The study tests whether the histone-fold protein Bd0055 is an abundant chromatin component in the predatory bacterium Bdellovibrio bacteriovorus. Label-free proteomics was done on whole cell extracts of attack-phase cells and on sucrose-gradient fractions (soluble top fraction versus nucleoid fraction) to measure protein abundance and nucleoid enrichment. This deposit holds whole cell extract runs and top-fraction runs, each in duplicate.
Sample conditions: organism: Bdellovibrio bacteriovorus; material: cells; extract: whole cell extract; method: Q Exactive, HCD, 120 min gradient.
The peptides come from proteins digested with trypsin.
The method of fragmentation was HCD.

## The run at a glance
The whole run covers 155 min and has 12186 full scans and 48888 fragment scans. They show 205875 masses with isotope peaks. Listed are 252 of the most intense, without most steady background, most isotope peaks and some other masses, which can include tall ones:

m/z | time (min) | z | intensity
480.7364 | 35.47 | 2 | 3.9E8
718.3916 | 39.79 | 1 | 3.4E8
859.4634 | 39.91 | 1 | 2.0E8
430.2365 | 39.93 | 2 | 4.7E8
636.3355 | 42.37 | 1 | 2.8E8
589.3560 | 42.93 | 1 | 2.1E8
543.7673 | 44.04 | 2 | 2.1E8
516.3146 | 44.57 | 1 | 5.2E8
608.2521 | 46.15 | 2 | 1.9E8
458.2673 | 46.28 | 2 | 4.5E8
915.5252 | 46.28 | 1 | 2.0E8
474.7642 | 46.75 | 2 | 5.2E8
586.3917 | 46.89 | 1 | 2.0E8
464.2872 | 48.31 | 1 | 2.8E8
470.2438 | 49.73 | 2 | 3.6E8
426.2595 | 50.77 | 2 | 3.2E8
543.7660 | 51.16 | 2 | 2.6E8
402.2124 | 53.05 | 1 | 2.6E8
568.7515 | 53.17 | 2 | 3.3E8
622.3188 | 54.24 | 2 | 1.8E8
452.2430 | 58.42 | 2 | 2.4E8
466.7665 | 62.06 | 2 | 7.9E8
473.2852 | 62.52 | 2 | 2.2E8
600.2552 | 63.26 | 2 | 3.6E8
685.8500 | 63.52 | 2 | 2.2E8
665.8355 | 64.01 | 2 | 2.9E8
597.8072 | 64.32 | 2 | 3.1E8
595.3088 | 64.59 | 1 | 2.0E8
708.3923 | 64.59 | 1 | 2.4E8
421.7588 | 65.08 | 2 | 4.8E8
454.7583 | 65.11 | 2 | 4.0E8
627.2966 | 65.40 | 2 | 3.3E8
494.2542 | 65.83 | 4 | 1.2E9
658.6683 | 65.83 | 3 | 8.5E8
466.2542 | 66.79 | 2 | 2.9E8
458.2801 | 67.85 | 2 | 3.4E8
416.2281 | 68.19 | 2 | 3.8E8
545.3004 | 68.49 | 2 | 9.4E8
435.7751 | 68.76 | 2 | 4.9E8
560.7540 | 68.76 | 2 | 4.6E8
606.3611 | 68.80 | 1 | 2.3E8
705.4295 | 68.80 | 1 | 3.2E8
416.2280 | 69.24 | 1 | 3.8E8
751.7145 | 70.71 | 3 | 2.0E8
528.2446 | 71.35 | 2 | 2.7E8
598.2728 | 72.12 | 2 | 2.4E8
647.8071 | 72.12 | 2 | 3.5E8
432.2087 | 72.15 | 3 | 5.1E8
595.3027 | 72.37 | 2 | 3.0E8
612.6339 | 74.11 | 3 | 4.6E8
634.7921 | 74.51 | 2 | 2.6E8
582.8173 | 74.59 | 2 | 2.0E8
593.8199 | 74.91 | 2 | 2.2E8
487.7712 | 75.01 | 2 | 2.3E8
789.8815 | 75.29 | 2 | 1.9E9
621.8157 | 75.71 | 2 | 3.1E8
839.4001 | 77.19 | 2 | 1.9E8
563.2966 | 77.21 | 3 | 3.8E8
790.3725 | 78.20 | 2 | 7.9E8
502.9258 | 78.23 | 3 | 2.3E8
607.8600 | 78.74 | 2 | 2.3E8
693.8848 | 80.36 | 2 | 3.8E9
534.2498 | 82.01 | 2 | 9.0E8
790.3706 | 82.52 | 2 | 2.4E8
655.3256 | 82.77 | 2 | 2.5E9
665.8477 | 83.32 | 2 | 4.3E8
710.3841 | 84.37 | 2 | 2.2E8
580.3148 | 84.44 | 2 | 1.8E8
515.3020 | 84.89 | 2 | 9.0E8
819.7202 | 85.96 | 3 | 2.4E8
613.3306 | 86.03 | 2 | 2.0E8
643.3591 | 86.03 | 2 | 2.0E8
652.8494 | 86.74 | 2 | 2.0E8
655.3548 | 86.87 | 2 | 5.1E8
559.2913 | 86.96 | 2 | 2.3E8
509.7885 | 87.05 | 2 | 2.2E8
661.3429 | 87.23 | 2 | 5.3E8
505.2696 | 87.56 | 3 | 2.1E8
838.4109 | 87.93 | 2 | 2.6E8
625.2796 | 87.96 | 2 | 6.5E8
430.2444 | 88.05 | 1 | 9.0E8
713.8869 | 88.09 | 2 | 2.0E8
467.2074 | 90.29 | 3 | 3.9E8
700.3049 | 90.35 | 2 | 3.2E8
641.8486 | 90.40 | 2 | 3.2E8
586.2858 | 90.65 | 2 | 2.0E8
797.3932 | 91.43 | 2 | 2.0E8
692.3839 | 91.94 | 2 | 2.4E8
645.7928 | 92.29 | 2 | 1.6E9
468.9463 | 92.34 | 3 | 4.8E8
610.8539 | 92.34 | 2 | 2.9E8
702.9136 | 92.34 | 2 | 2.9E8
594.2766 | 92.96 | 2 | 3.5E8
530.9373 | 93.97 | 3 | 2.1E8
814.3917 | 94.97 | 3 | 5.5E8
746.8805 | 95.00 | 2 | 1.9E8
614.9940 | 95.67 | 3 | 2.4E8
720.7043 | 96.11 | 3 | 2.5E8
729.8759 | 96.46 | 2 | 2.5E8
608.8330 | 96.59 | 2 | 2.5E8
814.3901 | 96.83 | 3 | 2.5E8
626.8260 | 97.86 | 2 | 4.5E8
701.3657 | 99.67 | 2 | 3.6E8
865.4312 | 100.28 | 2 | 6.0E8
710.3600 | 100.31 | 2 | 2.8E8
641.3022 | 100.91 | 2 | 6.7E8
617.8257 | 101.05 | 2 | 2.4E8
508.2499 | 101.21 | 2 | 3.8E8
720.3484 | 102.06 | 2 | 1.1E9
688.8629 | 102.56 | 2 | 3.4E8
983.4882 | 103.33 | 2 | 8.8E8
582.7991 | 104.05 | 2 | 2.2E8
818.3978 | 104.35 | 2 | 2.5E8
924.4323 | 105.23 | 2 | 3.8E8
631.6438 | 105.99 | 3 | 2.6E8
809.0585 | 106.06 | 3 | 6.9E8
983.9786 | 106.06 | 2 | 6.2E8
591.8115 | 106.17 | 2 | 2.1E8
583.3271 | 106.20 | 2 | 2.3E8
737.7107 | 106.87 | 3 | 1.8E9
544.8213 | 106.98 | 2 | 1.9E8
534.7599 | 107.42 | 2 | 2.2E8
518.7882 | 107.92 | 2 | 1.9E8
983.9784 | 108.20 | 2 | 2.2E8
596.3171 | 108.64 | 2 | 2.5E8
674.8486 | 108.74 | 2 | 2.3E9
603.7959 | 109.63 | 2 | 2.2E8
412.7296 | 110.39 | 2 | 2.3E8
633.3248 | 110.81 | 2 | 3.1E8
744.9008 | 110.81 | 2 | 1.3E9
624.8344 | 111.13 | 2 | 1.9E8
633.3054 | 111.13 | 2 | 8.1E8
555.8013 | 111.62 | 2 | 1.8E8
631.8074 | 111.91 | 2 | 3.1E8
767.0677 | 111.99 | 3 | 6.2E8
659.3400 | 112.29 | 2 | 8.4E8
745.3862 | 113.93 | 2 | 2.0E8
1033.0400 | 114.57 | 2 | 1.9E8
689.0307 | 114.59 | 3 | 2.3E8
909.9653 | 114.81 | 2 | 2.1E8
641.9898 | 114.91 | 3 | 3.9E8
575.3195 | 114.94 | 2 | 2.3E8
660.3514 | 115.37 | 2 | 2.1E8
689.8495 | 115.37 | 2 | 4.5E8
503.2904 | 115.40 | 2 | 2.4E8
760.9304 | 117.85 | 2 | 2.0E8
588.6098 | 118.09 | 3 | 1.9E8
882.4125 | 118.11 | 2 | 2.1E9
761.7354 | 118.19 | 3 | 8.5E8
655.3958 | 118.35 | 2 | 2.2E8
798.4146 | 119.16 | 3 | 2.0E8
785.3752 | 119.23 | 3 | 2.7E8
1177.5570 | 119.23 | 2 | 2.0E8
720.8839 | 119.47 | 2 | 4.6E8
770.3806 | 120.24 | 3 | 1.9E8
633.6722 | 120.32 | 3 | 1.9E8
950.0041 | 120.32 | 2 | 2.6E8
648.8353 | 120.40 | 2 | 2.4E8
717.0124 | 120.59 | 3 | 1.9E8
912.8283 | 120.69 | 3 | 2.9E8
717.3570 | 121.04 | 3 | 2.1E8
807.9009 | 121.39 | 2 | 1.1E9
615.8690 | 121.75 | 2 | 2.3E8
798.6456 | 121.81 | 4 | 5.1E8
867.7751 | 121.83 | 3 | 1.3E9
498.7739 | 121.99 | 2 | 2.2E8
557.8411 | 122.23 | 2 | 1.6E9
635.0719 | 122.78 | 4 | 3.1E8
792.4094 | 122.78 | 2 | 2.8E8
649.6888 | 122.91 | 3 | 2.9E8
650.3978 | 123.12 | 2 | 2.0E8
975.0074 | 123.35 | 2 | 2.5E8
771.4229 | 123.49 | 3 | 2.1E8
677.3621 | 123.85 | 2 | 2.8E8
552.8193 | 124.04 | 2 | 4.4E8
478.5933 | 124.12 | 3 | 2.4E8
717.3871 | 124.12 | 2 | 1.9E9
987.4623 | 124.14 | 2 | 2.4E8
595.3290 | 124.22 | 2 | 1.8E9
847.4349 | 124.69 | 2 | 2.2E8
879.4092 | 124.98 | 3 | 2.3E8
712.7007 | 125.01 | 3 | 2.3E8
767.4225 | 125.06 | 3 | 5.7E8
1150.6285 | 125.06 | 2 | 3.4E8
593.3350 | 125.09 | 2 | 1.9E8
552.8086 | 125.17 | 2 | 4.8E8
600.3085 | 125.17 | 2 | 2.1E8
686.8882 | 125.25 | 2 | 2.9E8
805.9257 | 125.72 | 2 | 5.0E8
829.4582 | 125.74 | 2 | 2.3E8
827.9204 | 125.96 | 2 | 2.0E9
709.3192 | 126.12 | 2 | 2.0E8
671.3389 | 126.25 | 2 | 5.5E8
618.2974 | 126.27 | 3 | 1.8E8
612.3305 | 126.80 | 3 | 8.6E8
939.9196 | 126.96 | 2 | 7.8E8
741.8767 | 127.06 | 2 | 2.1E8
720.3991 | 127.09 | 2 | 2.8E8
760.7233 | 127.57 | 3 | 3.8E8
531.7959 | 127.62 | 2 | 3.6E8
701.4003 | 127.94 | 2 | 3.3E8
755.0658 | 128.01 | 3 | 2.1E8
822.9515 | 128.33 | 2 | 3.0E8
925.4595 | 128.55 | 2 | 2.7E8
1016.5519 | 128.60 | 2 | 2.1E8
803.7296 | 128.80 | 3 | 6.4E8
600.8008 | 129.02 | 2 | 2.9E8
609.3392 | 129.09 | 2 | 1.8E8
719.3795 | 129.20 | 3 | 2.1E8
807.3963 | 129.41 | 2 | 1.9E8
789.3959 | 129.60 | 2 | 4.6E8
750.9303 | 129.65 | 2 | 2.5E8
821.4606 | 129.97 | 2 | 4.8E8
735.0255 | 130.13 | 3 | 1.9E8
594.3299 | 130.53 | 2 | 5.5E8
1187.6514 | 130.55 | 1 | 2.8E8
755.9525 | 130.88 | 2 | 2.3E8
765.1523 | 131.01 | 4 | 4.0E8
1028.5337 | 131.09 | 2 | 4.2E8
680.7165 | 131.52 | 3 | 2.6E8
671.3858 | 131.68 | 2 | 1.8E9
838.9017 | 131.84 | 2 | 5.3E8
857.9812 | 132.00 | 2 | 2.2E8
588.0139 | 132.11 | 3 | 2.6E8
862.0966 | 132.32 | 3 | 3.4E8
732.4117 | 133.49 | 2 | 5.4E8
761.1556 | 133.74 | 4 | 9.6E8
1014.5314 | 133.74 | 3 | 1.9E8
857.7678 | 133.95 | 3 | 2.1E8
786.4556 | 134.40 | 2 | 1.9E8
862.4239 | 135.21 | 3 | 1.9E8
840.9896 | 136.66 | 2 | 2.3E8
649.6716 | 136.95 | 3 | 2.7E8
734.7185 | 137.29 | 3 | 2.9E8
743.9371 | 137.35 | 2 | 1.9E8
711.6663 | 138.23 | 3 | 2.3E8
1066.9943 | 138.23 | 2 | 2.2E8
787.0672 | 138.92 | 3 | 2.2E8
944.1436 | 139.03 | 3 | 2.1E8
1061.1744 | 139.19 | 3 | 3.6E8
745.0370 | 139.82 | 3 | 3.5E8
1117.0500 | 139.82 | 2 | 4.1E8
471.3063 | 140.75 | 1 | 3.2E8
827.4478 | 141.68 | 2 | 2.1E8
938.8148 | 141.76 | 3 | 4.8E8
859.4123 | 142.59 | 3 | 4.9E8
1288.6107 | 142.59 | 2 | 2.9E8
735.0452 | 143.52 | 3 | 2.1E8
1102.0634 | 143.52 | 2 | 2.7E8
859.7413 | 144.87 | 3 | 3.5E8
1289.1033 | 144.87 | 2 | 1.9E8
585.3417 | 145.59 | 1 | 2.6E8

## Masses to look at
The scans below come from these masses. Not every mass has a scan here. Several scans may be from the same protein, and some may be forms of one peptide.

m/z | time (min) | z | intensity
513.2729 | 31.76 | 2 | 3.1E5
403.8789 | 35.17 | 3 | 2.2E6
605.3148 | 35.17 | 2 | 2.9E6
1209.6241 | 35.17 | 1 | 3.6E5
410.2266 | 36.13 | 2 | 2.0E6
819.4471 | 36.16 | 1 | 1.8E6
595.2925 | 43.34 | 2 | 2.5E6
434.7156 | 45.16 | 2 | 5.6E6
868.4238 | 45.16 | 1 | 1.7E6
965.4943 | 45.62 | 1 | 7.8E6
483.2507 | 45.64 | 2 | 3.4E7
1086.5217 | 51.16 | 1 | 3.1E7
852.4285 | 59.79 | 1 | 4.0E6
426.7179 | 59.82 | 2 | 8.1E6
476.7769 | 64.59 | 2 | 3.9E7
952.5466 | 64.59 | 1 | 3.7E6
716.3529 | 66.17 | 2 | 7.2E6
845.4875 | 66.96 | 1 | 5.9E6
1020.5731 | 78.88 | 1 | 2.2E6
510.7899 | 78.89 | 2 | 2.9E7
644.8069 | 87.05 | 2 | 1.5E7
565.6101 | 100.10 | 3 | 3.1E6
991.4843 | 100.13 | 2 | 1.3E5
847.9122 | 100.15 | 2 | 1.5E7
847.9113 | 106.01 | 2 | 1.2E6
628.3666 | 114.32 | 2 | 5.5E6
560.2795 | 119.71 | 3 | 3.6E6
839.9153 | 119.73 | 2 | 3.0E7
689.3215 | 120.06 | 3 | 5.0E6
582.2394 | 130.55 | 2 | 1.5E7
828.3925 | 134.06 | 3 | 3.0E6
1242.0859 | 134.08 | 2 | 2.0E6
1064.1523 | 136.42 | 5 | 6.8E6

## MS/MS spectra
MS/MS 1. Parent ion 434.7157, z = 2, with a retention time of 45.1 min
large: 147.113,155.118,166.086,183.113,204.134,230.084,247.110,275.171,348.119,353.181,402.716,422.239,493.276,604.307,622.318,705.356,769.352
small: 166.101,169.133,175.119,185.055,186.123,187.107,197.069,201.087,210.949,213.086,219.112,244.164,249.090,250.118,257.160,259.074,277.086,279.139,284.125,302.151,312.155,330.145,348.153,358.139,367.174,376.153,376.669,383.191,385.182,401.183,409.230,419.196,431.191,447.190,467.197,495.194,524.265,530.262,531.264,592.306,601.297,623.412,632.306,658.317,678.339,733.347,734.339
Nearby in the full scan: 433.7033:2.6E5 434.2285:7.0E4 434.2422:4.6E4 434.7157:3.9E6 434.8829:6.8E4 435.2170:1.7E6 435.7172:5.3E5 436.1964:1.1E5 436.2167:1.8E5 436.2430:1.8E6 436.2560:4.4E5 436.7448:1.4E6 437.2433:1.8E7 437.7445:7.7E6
Peak identities: 147.113 is y_1 +K | 204.134 is y_2 +G | 275.171 is y_3 +A | 422.239 is y_4 +F | 493.276 is y_5 +A | 622.318 is y_6 +E | 769.352 is y_7 +M(+15.99) | 385.182 is y_7(2+) | 247.110 is b_2 +VM(+15.99) | 376.153 is b_3 +E | 447.190 is b_4 +A | 186.123 is y_2-H2O | 187.107 is y_2-NH3 | 257.160 is y_3-H2O | 604.307 is y_6-H2O | 705.356 is y_7-CH4SO | 353.181 is y_7-CH4SO(2+) | 376.669 is y_7-NH3(2+) | 183.113 is b_2-CH4SO | 312.155 is b_3-CH4SO | 358.139 is b_3-H2O | 383.191 is b_4-CH4SO | 530.262 is b_5-CH4SO | 601.297 is b_6-CH4SO | 658.317 is b_7-CH4SO | 419.196 is a_4 | 402.716 is p-CH4SO(2+) | 201.087 is EA internal | 219.112 is AF internal | 249.090 is M(+15.99)E-CO internal | 259.074 is M(+15.99)E-H2O internal | 277.086 is M(+15.99)E internal | 330.145 is EAF-H2O internal | 348.119 is M(+15.99)EA internal | 348.153 is EAF internal
First choice: VM(+15.99)EAFAGK (secure)

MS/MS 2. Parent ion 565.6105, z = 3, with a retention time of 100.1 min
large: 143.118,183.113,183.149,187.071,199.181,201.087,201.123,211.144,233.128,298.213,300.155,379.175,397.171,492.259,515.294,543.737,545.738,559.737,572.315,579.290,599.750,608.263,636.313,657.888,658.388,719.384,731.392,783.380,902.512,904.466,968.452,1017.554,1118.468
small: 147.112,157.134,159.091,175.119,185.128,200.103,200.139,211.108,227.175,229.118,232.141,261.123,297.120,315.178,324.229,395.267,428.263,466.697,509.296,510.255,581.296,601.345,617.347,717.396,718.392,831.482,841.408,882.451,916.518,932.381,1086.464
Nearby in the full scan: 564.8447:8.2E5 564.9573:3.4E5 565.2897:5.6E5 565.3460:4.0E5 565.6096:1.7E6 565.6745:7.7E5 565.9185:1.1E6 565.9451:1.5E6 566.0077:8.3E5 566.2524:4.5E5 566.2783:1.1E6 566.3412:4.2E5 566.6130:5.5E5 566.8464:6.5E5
Peak identities: 175.119 is y_1 +R | 232.141 is y_2 +G | 379.175 is y_3 +M(+15.99) | 492.259 is y_4 +I | 579.290 is y_5 +S | 636.313 is y_6 +G | 783.380 is y_7 +F | 968.452 is y_10 +GGA | 229.118 is b_2 +EV | 841.408 is b_9 | 315.178 is y_3-CH4SO | 428.263 is y_4-CH4SO | 515.294 is y_5-CH4SO | 572.315 is y_6-CH4SO | 719.384 is y_7-CH4SO | 904.466 is y_10-CH4SO | 211.108 is b_2-H2O | 397.171 is b_4-H2O | 510.255 is b_5-H2O | 581.296 is b_6-H2O | 201.123 is a_2 | 300.155 is GEL internal
First choice: EVGELAQGGAFGSIM(+15.99)GR (secure)

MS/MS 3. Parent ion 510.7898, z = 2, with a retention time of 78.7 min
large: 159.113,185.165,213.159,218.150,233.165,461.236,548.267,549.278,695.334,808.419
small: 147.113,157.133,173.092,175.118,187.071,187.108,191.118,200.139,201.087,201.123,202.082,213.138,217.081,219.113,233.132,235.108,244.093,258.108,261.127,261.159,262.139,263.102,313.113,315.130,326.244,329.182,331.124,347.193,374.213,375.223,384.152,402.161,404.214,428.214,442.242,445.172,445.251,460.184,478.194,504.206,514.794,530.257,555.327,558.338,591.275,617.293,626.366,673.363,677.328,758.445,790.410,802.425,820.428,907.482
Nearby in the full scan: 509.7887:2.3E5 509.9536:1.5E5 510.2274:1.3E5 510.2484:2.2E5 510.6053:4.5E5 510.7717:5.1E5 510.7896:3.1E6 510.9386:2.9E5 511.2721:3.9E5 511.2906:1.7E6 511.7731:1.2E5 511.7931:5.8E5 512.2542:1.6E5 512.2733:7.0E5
Peak identities: 147.113 is y_1 +K | 218.150 is y_2 +A | 347.193 is y_3 +E | 404.214 is y_4 +G | 461.236 is y_5 +G | 548.267 is y_6 +S | 695.334 is y_7 +F | 808.419 is y_8 +I | 907.482 is y_9 +V | 213.159 is b_2 +IV | 326.244 is b_3 +I | 200.139 is y_2-H2O | 201.123 is y_2-NH3 | 329.182 is y_3-H2O | 530.257 is y_6-H2O | 677.328 is y_7-H2O | 790.410 is y_8-H2O | 185.165 is a_2 | 187.071 is GE internal | 202.082 is SGG internal | 233.165 is IF-CO internal | 235.108 is FS internal | 244.093 is GGE internal | 258.108 is GEA internal | 261.159 is IF internal | 315.130 is GGEA internal | 331.124 is SGGE internal
First choice: IVIFSGGEAK (secure)
Further peaks fit a co-eluting peptide: EAFDLAQAR/2 at m/z 510.76, with 175.118 is y_1 | 201.087 is b_2 | 374.213 is y_3 | 445.251 is y_4 | 558.338 is y_5 | 673.363 is y_6 | 820.428 is y_7

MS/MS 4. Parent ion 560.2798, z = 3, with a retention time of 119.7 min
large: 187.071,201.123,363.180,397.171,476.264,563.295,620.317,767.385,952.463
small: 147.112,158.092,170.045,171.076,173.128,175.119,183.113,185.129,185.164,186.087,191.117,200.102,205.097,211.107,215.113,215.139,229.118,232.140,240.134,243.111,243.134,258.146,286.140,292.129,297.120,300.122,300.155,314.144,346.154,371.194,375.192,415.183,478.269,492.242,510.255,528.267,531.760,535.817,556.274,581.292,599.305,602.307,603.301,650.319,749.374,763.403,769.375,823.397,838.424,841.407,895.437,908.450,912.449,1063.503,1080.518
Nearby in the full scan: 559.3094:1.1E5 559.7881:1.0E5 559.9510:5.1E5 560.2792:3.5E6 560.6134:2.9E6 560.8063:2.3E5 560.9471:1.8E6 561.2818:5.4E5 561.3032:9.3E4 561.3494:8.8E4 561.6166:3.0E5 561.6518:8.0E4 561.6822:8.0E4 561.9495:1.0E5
Relative to scan 2, the neutral mass is about 15.99 Da lighter. The peaks in common include that scan's b_2, b_9, y_1 and y_2. Moved by the same mass: scan 2's y_3 to 363.180, y_4 to 476.264, y_5 to 563.295, y_6 to 620.317, y_7 to 767.385.
Peak identities: 175.119 is y_1 +R | 232.140 is y_2 +G | 363.180 is y_3 +M | 476.264 is y_4 +I | 563.295 is y_5 +S | 620.317 is y_6 +G | 767.385 is y_7 +F | 838.424 is y_8 +A | 895.437 is y_9 +G | 952.463 is y_10 +G | 1080.518 is y_11 +Q | 229.118 is b_2 +EV | 286.140 is b_3 +G | 415.183 is b_4 +E | 528.267 is b_5 +L | 599.305 is b_6 +A | 841.407 is b_9 +QGG | 912.449 is b_10 +A | 158.092 is y_1-NH3 | 215.113 is y_2-NH3 | 346.154 is y_3-NH3 | 602.307 is y_6-H2O | 749.374 is y_7-H2O | 375.192 is y_7-H2O(2+) | 1063.503 is y_11-NH3 | 531.760 is y_11-H2O(2+) | 211.107 is b_2-H2O | 397.171 is b_4-H2O | 510.255 is b_5-H2O | 581.292 is b_6-H2O | 823.397 is b_9-H2O | 201.123 is a_2 | 258.146 is a_3 | 185.129 is LA internal | 186.087 is QG internal | 187.071 is GE internal | 200.102 is AQ internal | 205.097 is FG internal | 215.139 is EL-CO internal | 243.111 is QGG internal | 243.134 is EL internal | 292.129 is FGS internal | 300.155 is GEL internal | 314.144 is AQGG internal | 371.194 is GELA internal
First choice: EVGELAQGGAFGSIMGR (secure)

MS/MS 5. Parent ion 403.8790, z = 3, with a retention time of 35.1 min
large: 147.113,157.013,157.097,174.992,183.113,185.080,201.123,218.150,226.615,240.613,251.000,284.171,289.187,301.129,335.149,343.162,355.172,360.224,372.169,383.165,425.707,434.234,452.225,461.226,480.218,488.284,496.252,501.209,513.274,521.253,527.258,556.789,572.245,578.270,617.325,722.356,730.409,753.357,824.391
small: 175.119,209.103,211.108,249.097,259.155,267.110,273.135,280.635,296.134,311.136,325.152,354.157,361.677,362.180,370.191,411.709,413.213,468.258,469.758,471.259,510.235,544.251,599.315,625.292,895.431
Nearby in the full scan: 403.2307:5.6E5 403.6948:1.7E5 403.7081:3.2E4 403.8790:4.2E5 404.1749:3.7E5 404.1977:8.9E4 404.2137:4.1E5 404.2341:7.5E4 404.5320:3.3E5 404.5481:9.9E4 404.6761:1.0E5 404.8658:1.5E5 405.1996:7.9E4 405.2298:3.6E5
Peak identities: 147.113 is y_1 +K | 218.150 is y_2 +A | 289.187 is y_3 +A | 360.224 is y_4 +A | 488.284 is y_5 +Q | 617.325 is y_6 +E | 730.409 is y_7 +L | 434.234 is y_8(2+) +H | 469.758 is y_9(2+) +A | 513.274 is y_10(2+) +S | 556.789 is y_11(2+) +S | 343.162 is b_4 | 480.218 is b_5 +H | 240.613 is b_5(2+) | 361.677 is b_7(2+) +LE | 425.707 is b_8(2+) +Q | 461.226 is b_9(2+) +A | 201.123 is y_2-NH3 | 471.259 is y_5-NH3 | 599.315 is y_6-H2O | 325.152 is b_4-H2O | 452.225 is b_9-H2O(2+) | 157.097 is a_2 | 209.103 is AH internal | 296.134 is SAH internal | 383.165 is SSAH internal
First choice: PSSAHLEQAAAK (secure)

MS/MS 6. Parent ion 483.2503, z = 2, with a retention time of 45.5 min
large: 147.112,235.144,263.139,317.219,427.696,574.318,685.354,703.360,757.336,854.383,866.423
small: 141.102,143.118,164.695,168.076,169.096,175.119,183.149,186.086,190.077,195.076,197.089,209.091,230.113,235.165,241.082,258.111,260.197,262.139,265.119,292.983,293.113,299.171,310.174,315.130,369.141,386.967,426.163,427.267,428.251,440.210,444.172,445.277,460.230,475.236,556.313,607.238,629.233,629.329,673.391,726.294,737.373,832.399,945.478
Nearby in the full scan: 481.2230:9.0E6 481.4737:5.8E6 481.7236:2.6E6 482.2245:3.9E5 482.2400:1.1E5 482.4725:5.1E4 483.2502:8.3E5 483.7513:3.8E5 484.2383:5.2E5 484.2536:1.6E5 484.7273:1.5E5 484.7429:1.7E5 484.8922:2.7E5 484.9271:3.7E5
Peak identities: 147.112 is y_1 +K | 260.197 is y_2 +I | 317.219 is y_3 +G | 445.277 is y_4 +Q | 574.318 is y_5 +E | 703.360 is y_6 +E | 866.423 is y_7 +Y | 263.139 is b_2 +VY | 427.267 is y_4-H2O | 428.251 is y_4-NH3 | 556.313 is y_5-H2O | 685.354 is y_6-H2O | 235.144 is a_2 | 186.086 is QG internal | 265.119 is YE-CO internal | 293.113 is YE internal | 299.171 is QGI internal | 315.130 is EQG internal | 444.172 is EEQG internal
First choice: VYEEQGIK (secure)

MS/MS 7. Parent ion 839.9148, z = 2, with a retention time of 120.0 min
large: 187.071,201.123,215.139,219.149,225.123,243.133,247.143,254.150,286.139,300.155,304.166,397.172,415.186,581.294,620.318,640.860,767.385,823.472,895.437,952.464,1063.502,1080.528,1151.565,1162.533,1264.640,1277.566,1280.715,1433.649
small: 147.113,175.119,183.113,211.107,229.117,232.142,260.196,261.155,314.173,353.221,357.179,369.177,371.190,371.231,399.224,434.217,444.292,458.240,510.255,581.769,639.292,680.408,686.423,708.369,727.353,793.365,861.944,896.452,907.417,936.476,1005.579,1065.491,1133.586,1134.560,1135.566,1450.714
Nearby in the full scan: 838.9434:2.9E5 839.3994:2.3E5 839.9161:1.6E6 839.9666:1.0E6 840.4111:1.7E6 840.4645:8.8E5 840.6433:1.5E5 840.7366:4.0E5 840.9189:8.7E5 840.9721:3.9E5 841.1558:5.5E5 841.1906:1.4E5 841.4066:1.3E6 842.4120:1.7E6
Same neutral mass as scan 4, in a different charge state and at about the same time. The peaks in common include that scan's b_4, y_1, y_2, y_6, y_7, y_9, y_10 and y_11.
Peak identities: 175.119 is y_1 +R | 232.142 is y_2 +G | 620.318 is y_6 | 767.385 is y_7 +F | 895.437 is y_9 +GA | 952.464 is y_10 +G | 1080.528 is y_11 +Q | 1151.565 is y_12 +A | 1264.640 is y_13 +L | 1450.714 is y_15 +GE | 229.117 is b_2 +EV | 286.139 is b_3 +G | 415.186 is b_4 +E | 727.353 is b_7 +LAQ | 1063.502 is y_11-NH3 | 211.107 is b_2-H2O | 397.172 is b_4-H2O | 510.255 is b_5-H2O | 581.294 is b_6-H2O | 201.123 is a_2 | 187.071 is GE internal | 215.139 is EL-CO internal | 225.123 is EL-H2O internal | 243.133 is EL internal | 300.155 is GEL internal | 314.173 is ELA internal | 371.190 is GELA internal | 399.224 is VGEL internal
First choice: EVGELAQGGAFGSIMGR (secure)

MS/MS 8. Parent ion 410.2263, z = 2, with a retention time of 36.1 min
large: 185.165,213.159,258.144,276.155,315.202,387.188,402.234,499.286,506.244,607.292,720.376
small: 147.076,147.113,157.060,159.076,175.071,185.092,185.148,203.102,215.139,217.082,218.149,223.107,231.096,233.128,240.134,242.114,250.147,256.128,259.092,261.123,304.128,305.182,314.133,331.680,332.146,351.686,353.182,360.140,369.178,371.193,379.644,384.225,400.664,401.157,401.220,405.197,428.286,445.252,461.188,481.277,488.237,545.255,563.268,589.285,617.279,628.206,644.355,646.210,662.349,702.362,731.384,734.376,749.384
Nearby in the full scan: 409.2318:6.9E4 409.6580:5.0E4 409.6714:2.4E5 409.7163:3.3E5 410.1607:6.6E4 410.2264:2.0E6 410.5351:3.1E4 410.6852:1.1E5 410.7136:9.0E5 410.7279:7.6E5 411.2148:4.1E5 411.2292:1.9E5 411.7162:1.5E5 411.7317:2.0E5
Peak identities: 147.113 is y_1 +K | 276.155 is y_2 +E | 405.197 is y_3 +E | 506.244 is y_4 +T | 607.292 is y_5 +T | 720.376 is y_6 +L | 213.159 is b_2 +VL | 258.144 is y_2-H2O | 387.188 is y_3-H2O | 488.237 is y_4-H2O | 589.285 is y_5-H2O | 702.362 is y_6-H2O | 351.686 is y_6-H2O(2+) | 185.165 is a_2 | 401.220 is p-H2O(2+) | 185.092 is TT-H2O internal | 203.102 is TT internal | 215.139 is LT internal | 231.096 is TE internal | 259.092 is EE internal | 314.133 is TTE-H2O internal | 332.146 is TTE internal | 360.140 is TEE internal | 461.188 is TTEE internal
First choice: VLTTEEK (secure)
Further peaks fit a co-eluting peptide: ASYPPGTK/2 at m/z 410.71, with 159.076 is b_2 | 305.182 is y_3 | 402.234 is y_4 | 499.286 is y_5 | 662.349 is y_6 | 749.384 is y_7

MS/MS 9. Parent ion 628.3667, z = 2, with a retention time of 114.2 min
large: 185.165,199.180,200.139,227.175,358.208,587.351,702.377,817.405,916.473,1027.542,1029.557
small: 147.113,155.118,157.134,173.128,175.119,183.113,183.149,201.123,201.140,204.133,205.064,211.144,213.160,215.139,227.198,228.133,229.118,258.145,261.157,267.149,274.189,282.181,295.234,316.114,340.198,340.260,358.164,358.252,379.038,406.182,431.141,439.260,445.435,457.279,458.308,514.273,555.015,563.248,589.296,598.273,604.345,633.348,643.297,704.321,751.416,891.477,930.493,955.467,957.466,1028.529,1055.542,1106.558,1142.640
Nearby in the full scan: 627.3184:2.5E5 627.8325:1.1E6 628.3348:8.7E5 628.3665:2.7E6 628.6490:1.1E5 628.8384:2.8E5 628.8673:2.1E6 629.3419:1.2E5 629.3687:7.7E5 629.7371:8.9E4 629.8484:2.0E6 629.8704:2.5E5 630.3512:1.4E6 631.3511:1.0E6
Peak identities: 175.119 is y_1 +R | 274.189 is y_2 +V | 458.308 is y_4 +AL | 587.351 is y_5 +E | 702.377 is y_6 +D | 817.405 is y_7 +D | 916.473 is y_8 +V | 1029.557 is y_9 +I | 1142.640 is y_10 +L | 227.175 is b_2 +IL | 340.260 is b_3 +I | 199.180 is a_2 | 185.165 is IV-CO internal | 213.160 is IV internal | 316.114 is DEA internal | 431.141 is DDEA internal
First choice: ILIVDDEALVR (secure)

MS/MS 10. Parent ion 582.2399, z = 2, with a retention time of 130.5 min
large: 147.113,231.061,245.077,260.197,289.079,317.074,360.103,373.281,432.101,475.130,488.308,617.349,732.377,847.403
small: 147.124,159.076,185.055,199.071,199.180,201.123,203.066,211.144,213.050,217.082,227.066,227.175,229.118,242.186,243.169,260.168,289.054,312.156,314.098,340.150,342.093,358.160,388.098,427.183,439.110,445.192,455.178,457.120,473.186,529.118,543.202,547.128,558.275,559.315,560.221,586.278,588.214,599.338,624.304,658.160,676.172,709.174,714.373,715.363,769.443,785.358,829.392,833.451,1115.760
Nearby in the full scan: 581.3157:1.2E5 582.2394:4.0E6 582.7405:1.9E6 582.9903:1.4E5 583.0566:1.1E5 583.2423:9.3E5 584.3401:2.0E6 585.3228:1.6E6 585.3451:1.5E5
Peak identities: none made
First choice: no reliable match

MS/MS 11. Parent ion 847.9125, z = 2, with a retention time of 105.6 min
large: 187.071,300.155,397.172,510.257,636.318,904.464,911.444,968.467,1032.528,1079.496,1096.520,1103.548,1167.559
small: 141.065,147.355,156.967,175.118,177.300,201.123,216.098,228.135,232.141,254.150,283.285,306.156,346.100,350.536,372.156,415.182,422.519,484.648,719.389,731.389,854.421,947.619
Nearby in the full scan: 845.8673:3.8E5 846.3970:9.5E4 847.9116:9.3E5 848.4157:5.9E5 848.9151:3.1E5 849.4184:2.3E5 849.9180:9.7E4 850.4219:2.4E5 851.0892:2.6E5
The same neutral mass as scan 2, in a different charge state, but 6 min later. Recurring here: that scan's y_1, y_2, y_6 and y_10.
Peak identities: 175.118 is y_1 +R | 232.141 is y_2 +G | 636.318 is y_6 | 854.421 is y_8 +AF | 911.444 is y_9 +G | 968.467 is y_10 +G | 1096.520 is y_11 +Q | 1167.559 is y_12 +A | 415.182 is b_4 | 719.389 is y_7-CH4SO | 904.464 is y_10-CH4SO | 1032.528 is y_11-CH4SO | 1079.496 is y_11-NH3 | 397.172 is b_4-H2O | 510.257 is b_5-H2O | 201.123 is a_2 | 187.071 is GE internal | 300.155 is GEL internal
First choice: EVGELAQGGAFGSIM(+15.99)GR (secure)

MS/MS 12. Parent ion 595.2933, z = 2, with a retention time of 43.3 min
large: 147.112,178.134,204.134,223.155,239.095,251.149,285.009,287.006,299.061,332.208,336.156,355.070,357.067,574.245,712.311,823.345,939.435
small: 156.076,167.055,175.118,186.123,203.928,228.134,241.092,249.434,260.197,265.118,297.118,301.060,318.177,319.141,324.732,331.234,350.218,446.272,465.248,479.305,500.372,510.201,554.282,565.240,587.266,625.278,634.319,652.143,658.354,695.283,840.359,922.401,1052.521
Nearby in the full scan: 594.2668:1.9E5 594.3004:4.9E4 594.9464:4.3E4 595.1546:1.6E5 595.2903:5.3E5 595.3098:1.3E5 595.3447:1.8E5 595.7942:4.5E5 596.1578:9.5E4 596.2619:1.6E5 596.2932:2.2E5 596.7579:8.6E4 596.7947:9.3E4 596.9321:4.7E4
Peak identities: 147.112 is y_1 +K | 204.134 is y_2 +G | 318.177 is y_3 +N | 465.248 is y_4 +F | 625.278 is y_5 +C(+57.02) | 712.311 is y_6 +S | 840.359 is y_7 +Q | 939.435 is y_8 +V | 1052.521 is y_9 +I | 251.149 is b_2 +HI | 350.218 is b_3 +V | 186.123 is y_2-H2O | 695.283 is y_6-NH3 | 823.345 is y_7-NH3 | 922.401 is y_8-NH3 | 332.208 is b_3-H2O | 223.155 is a_2 | 228.134 is VQ internal | 319.141 is FNG internal
First choice: HIVQSC(+57.02)FNGK (secure)

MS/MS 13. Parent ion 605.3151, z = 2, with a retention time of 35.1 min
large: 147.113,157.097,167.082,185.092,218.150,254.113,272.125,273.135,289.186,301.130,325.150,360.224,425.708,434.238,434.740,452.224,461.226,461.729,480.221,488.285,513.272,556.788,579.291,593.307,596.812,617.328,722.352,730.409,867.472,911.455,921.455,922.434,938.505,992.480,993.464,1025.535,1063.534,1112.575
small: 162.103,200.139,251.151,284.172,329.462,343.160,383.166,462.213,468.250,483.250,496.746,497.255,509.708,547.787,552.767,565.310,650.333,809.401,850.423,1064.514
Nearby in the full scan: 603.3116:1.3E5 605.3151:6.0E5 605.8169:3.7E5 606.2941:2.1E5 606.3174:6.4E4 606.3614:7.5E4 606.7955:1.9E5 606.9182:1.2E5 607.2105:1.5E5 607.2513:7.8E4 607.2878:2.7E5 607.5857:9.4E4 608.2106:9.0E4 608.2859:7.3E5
The same neutral mass as scan 5, in a different charge state and at about the same time. Recurring here: scan 5's y_3, y_4, y_5, y_6, y_7, y_8(2+), y_10(2+) and y_11(2+).
Peak identities: 147.113 is y_1 +K | 218.150 is y_2 +A | 289.186 is y_3 +A | 360.224 is y_4 +A | 488.285 is y_5 +Q | 617.328 is y_6 +E | 730.409 is y_7 +L | 867.472 is y_8 +H | 434.238 is y_8(2+) | 938.505 is y_9 +A | 1025.535 is y_10 +S | 513.272 is y_10(2+) | 1112.575 is y_11 +S | 556.788 is y_11(2+) | 185.092 is b_2 +PS | 272.125 is b_3 +S | 343.160 is b_4 +A | 480.221 is b_5 +H | 593.307 is b_6 +L | 722.352 is b_7 +E | 425.708 is b_8(2+) +Q | 921.455 is b_9 +A | 461.226 is b_9(2+) | 992.480 is b_10 +A | 496.746 is b_10(2+) | 1063.534 is b_11 +A | 200.139 is y_2-H2O | 547.787 is y_11-H2O(2+) | 167.082 is b_2-H2O | 254.113 is b_3-H2O | 325.150 is b_4-H2O | 462.213 is b_5-H2O | 452.224 is b_9-H2O(2+) | 157.097 is a_2 | 565.310 is a_6 | 596.812 is p-NH3(2+) | 251.151 is HL internal | 383.166 is SSAH internal | 434.740 is y_8(2+) 13C
First choice: PSSAHLEQAAAK (secure)

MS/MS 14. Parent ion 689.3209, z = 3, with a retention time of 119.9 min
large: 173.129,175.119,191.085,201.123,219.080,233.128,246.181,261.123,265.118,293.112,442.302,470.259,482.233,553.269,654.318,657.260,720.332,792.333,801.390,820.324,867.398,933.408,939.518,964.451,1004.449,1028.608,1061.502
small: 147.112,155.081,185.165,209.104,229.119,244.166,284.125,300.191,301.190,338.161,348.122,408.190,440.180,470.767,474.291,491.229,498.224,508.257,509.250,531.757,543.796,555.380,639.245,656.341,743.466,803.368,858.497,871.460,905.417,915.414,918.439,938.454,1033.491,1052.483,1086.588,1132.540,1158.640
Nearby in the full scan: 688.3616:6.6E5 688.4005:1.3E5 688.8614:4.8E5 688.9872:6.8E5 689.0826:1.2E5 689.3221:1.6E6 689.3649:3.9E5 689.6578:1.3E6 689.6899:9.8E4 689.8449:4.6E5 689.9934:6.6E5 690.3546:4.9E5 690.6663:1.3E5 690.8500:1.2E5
Peak identities: 175.119 is y_1 +R | 482.233 is y_4 +GYS | 553.269 is y_5 +A | 654.318 is y_6 +T | 801.390 is y_7 +F | 964.451 is y_8 +Y | 1061.502 is y_9 +P | 1132.540 is y_10 +A | 209.104 is b_2 +HA | 657.260 is b_6 | 820.324 is b_7 +Y | 933.408 is b_8 +L | 1004.449 is b_9 +A | 408.190 is y_3-NH3 | 338.161 is b_3-H2O | 639.245 is b_6-H2O | 792.333 is a_7 | 905.417 is a_8 | 233.128 is PY-CO internal | 261.123 is PY internal
First choice: HAFEGDYLAPYFTAGYSR as its M+1 isotope (secure)

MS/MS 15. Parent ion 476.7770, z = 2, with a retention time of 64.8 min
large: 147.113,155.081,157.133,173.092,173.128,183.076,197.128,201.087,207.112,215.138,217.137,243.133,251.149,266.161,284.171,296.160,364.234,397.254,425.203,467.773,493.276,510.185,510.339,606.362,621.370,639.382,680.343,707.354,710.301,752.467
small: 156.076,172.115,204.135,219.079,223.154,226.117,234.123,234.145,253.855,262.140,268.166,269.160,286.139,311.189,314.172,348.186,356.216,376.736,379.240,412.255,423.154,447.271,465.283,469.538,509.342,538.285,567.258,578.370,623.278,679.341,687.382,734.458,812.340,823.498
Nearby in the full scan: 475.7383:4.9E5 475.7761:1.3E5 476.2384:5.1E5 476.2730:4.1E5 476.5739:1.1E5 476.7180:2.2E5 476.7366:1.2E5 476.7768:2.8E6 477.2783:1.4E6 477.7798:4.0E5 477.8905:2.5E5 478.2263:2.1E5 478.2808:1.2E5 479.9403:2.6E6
Peak identities: 147.113 is y_1 +K | 284.171 is y_2 +H | 397.254 is y_3 +L | 510.339 is y_4 +L | 639.382 is y_5 +E | 752.467 is y_6 +L | 376.736 is y_6(2+) | 823.498 is y_7 +A | 412.255 is y_7(2+) | 201.087 is b_2 +EA | 314.172 is b_3 +L | 266.161 is y_2-H2O | 621.370 is y_5-H2O | 311.189 is y_5-H2O(2+) | 734.458 is y_6-H2O | 183.076 is b_2-H2O | 296.160 is b_3-H2O | 425.203 is b_4-H2O | 538.285 is b_5-H2O | 173.092 is a_2 | 467.773 is p-H2O(2+) | 215.138 is LE-CO internal | 223.154 is LH-CO internal | 243.133 is LE internal | 251.149 is LH internal | 356.216 is LEL internal | 364.234 is LLH internal | 493.276 is ELLH internal
First choice: EALELLHK (secure)

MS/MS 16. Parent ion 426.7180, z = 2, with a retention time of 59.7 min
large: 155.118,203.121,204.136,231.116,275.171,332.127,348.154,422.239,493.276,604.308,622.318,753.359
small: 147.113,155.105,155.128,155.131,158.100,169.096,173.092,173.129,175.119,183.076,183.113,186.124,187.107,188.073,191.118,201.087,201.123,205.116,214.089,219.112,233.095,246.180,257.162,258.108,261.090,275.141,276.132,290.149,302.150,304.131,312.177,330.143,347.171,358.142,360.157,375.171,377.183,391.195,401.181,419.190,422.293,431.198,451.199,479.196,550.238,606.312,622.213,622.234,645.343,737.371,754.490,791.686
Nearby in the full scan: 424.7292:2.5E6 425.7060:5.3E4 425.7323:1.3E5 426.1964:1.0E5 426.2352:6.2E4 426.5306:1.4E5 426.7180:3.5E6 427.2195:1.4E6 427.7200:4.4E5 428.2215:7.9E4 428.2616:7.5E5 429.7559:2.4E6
Compared with scan 1, the neutral mass is about 16.00 Da lighter. The peaks in common include that scan's y_1, y_2, y_3, y_4, y_5 and y_6. Shifted by that mass, divided by the ion's charge: that scan's b_2 to 231.116, b_3 to 360.157, b_4 to 431.198, y_7 to 753.359, y_7(2+) to 377.183.
Peak identities: 147.113 is y_1 +K | 204.136 is y_2 +G | 275.171 is y_3 +A | 422.239 is y_4 +F | 493.276 is y_5 +A | 622.318 is y_6 +E | 753.359 is y_7 +M | 377.183 is y_7(2+) | 231.116 is b_2 +VM | 360.157 is b_3 +E | 431.198 is b_4 +A | 186.124 is y_2-H2O | 187.107 is y_2-NH3 | 257.162 is y_3-H2O | 604.308 is y_6-H2O | 203.121 is a_2 | 173.092 is EA-CO internal | 183.076 is EA-H2O internal | 191.118 is AF-CO internal | 201.087 is EA internal | 219.112 is AF internal | 233.095 is ME-CO internal | 261.090 is ME internal | 276.132 is FAG internal | 290.149 is AFA internal | 330.143 is EAF-H2O internal | 332.127 is MEA internal | 347.171 is AFAG internal | 348.154 is EAF internal | 419.190 is EAFA internal | 479.196 is MEAF internal
First choice: VMEAFAGK (secure)

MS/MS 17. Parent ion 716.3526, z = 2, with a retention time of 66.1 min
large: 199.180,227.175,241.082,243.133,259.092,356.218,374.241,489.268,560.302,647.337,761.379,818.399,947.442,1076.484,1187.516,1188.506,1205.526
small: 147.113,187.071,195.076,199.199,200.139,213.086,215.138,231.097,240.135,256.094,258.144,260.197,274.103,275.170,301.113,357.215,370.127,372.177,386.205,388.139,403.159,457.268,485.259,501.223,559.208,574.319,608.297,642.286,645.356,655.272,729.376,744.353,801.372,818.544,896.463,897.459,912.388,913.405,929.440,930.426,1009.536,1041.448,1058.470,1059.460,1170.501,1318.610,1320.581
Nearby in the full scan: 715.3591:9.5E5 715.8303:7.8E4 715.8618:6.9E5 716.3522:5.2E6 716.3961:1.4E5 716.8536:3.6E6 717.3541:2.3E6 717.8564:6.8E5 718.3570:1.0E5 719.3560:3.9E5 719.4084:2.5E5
Peak identities: 147.113 is y_1 +K | 260.197 is y_2 +L | 374.241 is y_3 +N | 489.268 is y_4 +D | 560.302 is y_5 +A | 647.337 is y_6 +S | 761.379 is y_7 +N | 818.399 is y_8 +G | 947.442 is y_9 +E | 1076.484 is y_10 +E | 1205.526 is y_11 +E | 1318.610 is y_12 +L | 227.175 is b_2 +LL | 356.218 is b_3 +E | 485.259 is b_4 +E | 1058.470 is b_10 | 357.215 is y_3-NH3 | 744.353 is y_7-NH3 | 801.372 is y_8-NH3 | 929.440 is y_9-H2O | 1059.460 is y_10-NH3 | 1187.516 is y_11-H2O | 1188.506 is y_11-NH3 | 199.180 is a_2 | 457.268 is a_4 | 187.071 is EG internal | 215.138 is LE-CO internal | 231.097 is EE-CO internal | 241.082 is EE-H2O internal | 243.133 is LE internal | 256.094 is SAD-H2O internal | 259.092 is EE internal | 274.103 is SAD internal | 301.113 is EGN internal | 372.177 is LEE internal | 501.223 is LEEE internal
First choice: LLEEEGNSADNLK (secure)

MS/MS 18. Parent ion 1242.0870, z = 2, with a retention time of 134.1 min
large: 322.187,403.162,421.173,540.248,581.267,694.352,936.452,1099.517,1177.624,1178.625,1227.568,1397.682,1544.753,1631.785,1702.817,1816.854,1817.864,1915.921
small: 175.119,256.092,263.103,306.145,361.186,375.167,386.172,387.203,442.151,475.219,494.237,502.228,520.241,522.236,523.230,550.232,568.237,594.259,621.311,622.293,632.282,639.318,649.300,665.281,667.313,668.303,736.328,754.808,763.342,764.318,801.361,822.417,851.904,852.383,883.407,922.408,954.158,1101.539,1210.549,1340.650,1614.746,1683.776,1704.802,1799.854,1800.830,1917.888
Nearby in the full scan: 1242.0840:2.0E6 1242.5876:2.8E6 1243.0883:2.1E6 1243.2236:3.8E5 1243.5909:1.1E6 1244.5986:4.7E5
Peak identities: 175.119 is y_1 +R | 322.187 is y_2 +F | 494.237 is y_4 +GD | 581.267 is y_5 +S | 694.352 is y_6 +L | 822.417 is y_7 +Q | 936.452 is y_8 +N | 1099.517 is y_9 +Y | 1227.568 is y_10 +Q | 1340.650 is y_11 +L | 1397.682 is y_12 +G | 1544.753 is y_13 +F | 1631.785 is y_14 +S | 1702.817 is y_15 +A | 851.904 is y_15(2+) | 1816.854 is y_16 +N | 1915.921 is y_17 +V | 306.145 is b_3 +FGT | 421.173 is b_4 +D | 568.237 is b_5 +F | 667.313 is b_6 +V | 852.383 is b_8 +NA | 1210.549 is y_10-NH3 | 1614.746 is y_14-NH3 | 1799.854 is y_16-NH3 | 403.162 is b_4-H2O | 550.232 is b_5-H2O | 649.300 is b_6-H2O | 763.342 is b_7-H2O | 764.318 is b_7-NH3 | 922.408 is b_9-NH3 | 540.248 is a_5 | 639.318 is a_6 | 263.103 is DF internal | 361.186 is FVN internal | 1817.864 is y_16 13C
First choice: FGTDFVNASFGLQYNQLSGDFR (secure)

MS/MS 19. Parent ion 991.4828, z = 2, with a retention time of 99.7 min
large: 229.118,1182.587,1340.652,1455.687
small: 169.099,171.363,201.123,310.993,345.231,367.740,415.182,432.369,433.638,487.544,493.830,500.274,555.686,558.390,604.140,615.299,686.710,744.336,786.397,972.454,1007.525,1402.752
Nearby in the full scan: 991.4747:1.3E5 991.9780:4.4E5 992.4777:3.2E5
Peak identities: none made
First choice: unknown

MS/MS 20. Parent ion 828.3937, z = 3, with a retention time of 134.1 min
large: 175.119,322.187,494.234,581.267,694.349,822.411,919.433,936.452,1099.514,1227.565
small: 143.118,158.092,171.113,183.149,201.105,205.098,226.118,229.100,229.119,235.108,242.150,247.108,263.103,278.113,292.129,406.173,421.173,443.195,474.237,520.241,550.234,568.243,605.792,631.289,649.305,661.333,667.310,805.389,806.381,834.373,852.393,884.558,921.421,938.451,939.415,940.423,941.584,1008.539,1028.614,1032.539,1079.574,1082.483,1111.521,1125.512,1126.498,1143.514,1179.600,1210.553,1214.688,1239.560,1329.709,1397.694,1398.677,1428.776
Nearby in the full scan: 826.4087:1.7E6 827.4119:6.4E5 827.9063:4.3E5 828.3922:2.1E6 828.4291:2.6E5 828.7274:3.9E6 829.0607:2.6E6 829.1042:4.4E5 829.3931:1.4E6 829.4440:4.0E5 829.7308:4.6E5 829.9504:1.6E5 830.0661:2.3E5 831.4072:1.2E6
The same neutral mass as scan 18, in a different charge state and at about the same time. Shared peaks include that scan's y_4, y_5, y_6, y_7, y_8, y_9, y_10 and y_12.
Peak identities: 175.119 is y_1 +R | 322.187 is y_2 +F | 494.234 is y_4 +GD | 581.267 is y_5 +S | 694.349 is y_6 +L | 822.411 is y_7 +Q | 936.452 is y_8 +N | 1099.514 is y_9 +Y | 1227.565 is y_10 +Q | 1397.694 is y_12 +GL | 205.098 is b_2 +FG | 421.173 is b_4 +TD | 568.243 is b_5 +F | 667.310 is b_6 +V | 852.393 is b_8 +NA | 939.415 is b_9 +S | 1143.514 is b_11 +FG | 158.092 is y_1-NH3 | 805.389 is y_7-NH3 | 919.433 is y_8-NH3 | 1082.483 is y_9-NH3 | 1210.553 is y_10-NH3 | 550.234 is b_5-H2O | 649.305 is b_6-H2O | 834.373 is b_8-H2O | 921.421 is b_9-H2O | 1125.512 is b_11-H2O | 1126.498 is b_11-NH3 | 1239.560 is b_12-NH3 | 143.118 is GL-CO internal | 171.113 is GL internal | 235.108 is SF internal | 242.150 is LQ internal | 263.103 is DF internal | 278.113 is YN internal | 292.129 is QY internal | 406.173 is QYN internal | 940.423 is b_9 13C
First choice: FGTDFVNASFGLQYNQLSGDFR (secure)

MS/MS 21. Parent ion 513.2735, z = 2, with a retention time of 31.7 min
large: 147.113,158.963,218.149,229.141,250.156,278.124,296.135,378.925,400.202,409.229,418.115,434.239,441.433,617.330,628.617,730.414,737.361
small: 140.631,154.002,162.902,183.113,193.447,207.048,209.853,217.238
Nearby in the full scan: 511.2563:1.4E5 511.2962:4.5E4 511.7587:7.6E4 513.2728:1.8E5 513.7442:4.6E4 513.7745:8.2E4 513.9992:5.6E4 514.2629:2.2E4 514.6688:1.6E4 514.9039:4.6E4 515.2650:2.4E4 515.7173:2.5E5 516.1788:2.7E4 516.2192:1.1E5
Against scan 5, the neutral mass is about 184.08 Da lighter. Shared peaks include that scan's y_1, y_2, y_6, y_7 and y_8(2+). Shifted by that mass: scan 5's b_5 to 296.135 (b_3 here).
Peak identities: 147.113 is y_1 +K | 218.149 is y_2 +A | 617.330 is y_6 | 730.414 is y_7 +L | 434.239 is y_8(2+) +H | 296.135 is b_3 +SAH | 737.361 is b_7 | 278.124 is b_3-H2O
First choice: SAHLEQAAAK (secure)

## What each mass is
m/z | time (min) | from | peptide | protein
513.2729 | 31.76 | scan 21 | SAHLEQAAAK | fba
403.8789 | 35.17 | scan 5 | PSSAHLEQAAAK | fba
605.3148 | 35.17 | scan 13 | PSSAHLEQAAAK | fba
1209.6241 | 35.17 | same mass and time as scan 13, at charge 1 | PSSAHLEQAAAK | fba
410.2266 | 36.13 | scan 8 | VLTTEEK | Uncharacterized protein (Q6MGW7)
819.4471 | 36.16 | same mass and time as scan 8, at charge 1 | VLTTEEK | Uncharacterized protein (Q6MGW7)
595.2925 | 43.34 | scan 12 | HIVQSC(+57.02)FNGK | fba
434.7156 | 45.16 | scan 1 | VM(+15.99)EAFAGK | fba
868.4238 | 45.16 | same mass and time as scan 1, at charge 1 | VM(+15.99)EAFAGK | fba
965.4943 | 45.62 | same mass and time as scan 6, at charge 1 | VYEEQGIK | fba
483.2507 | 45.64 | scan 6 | VYEEQGIK | fba
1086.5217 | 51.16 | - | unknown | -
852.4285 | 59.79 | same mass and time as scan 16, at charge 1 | VMEAFAGK | fba
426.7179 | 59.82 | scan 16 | VMEAFAGK | fba
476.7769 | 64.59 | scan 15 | EALELLHK | fba
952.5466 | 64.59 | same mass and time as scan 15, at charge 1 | EALELLHK | fba
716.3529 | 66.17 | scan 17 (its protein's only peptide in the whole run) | LLEEEGNSADNLK | (2Fe-2S) ferredoxin domain-containing protein (Q6MQC5) (rests on one peptide)
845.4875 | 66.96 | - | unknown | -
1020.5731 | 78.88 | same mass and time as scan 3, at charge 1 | IVIFSGGEAK | fba
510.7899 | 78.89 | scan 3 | IVIFSGGEAK | fba
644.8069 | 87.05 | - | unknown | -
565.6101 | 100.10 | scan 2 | EVGELAQGGAFGSIM(+15.99)GR | fba
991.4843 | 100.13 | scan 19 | unknown | -
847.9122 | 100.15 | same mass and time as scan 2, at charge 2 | EVGELAQGGAFGSIM(+15.99)GR | fba
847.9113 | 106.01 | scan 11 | EVGELAQGGAFGSIM(+15.99)GR | fba
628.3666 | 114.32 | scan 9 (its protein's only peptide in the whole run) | ILIVDDEALVR | Putative response regulator (Q6MQ62) (rests on one peptide)
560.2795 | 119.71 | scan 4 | EVGELAQGGAFGSIMGR | fba
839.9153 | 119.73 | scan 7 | EVGELAQGGAFGSIMGR | fba
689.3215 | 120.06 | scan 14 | HAFEGDYLAPYFTAGYSR as its M+1 isotope | Uncharacterized protein (Q6MGW7)
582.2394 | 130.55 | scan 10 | unknown | -
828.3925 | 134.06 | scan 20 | FGTDFVNASFGLQYNQLSGDFR | Uncharacterized protein (Q6MGW7)
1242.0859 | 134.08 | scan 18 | FGTDFVNASFGLQYNQLSGDFR | Uncharacterized protein (Q6MGW7)
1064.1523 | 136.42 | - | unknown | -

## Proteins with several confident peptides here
- Scans 1, 2, 3, 4, 5, 6, 7, 11, 12, 13, 15, 16 and 21: 8 peptides of fructose-bisphosphate aldolase (fba, Q6MKP8). These scans cover residues 207-218, 220-227, 237-246, 248-257, 265-281 and 290-305 of its 307 residues.
- Scans 8, 14, 18 and 20: 3 peptides of Uncharacterized protein (Bd3802, Q6MGW7). These scans cover residues 116-133, 153-159 and 164-185 of its 216 residues.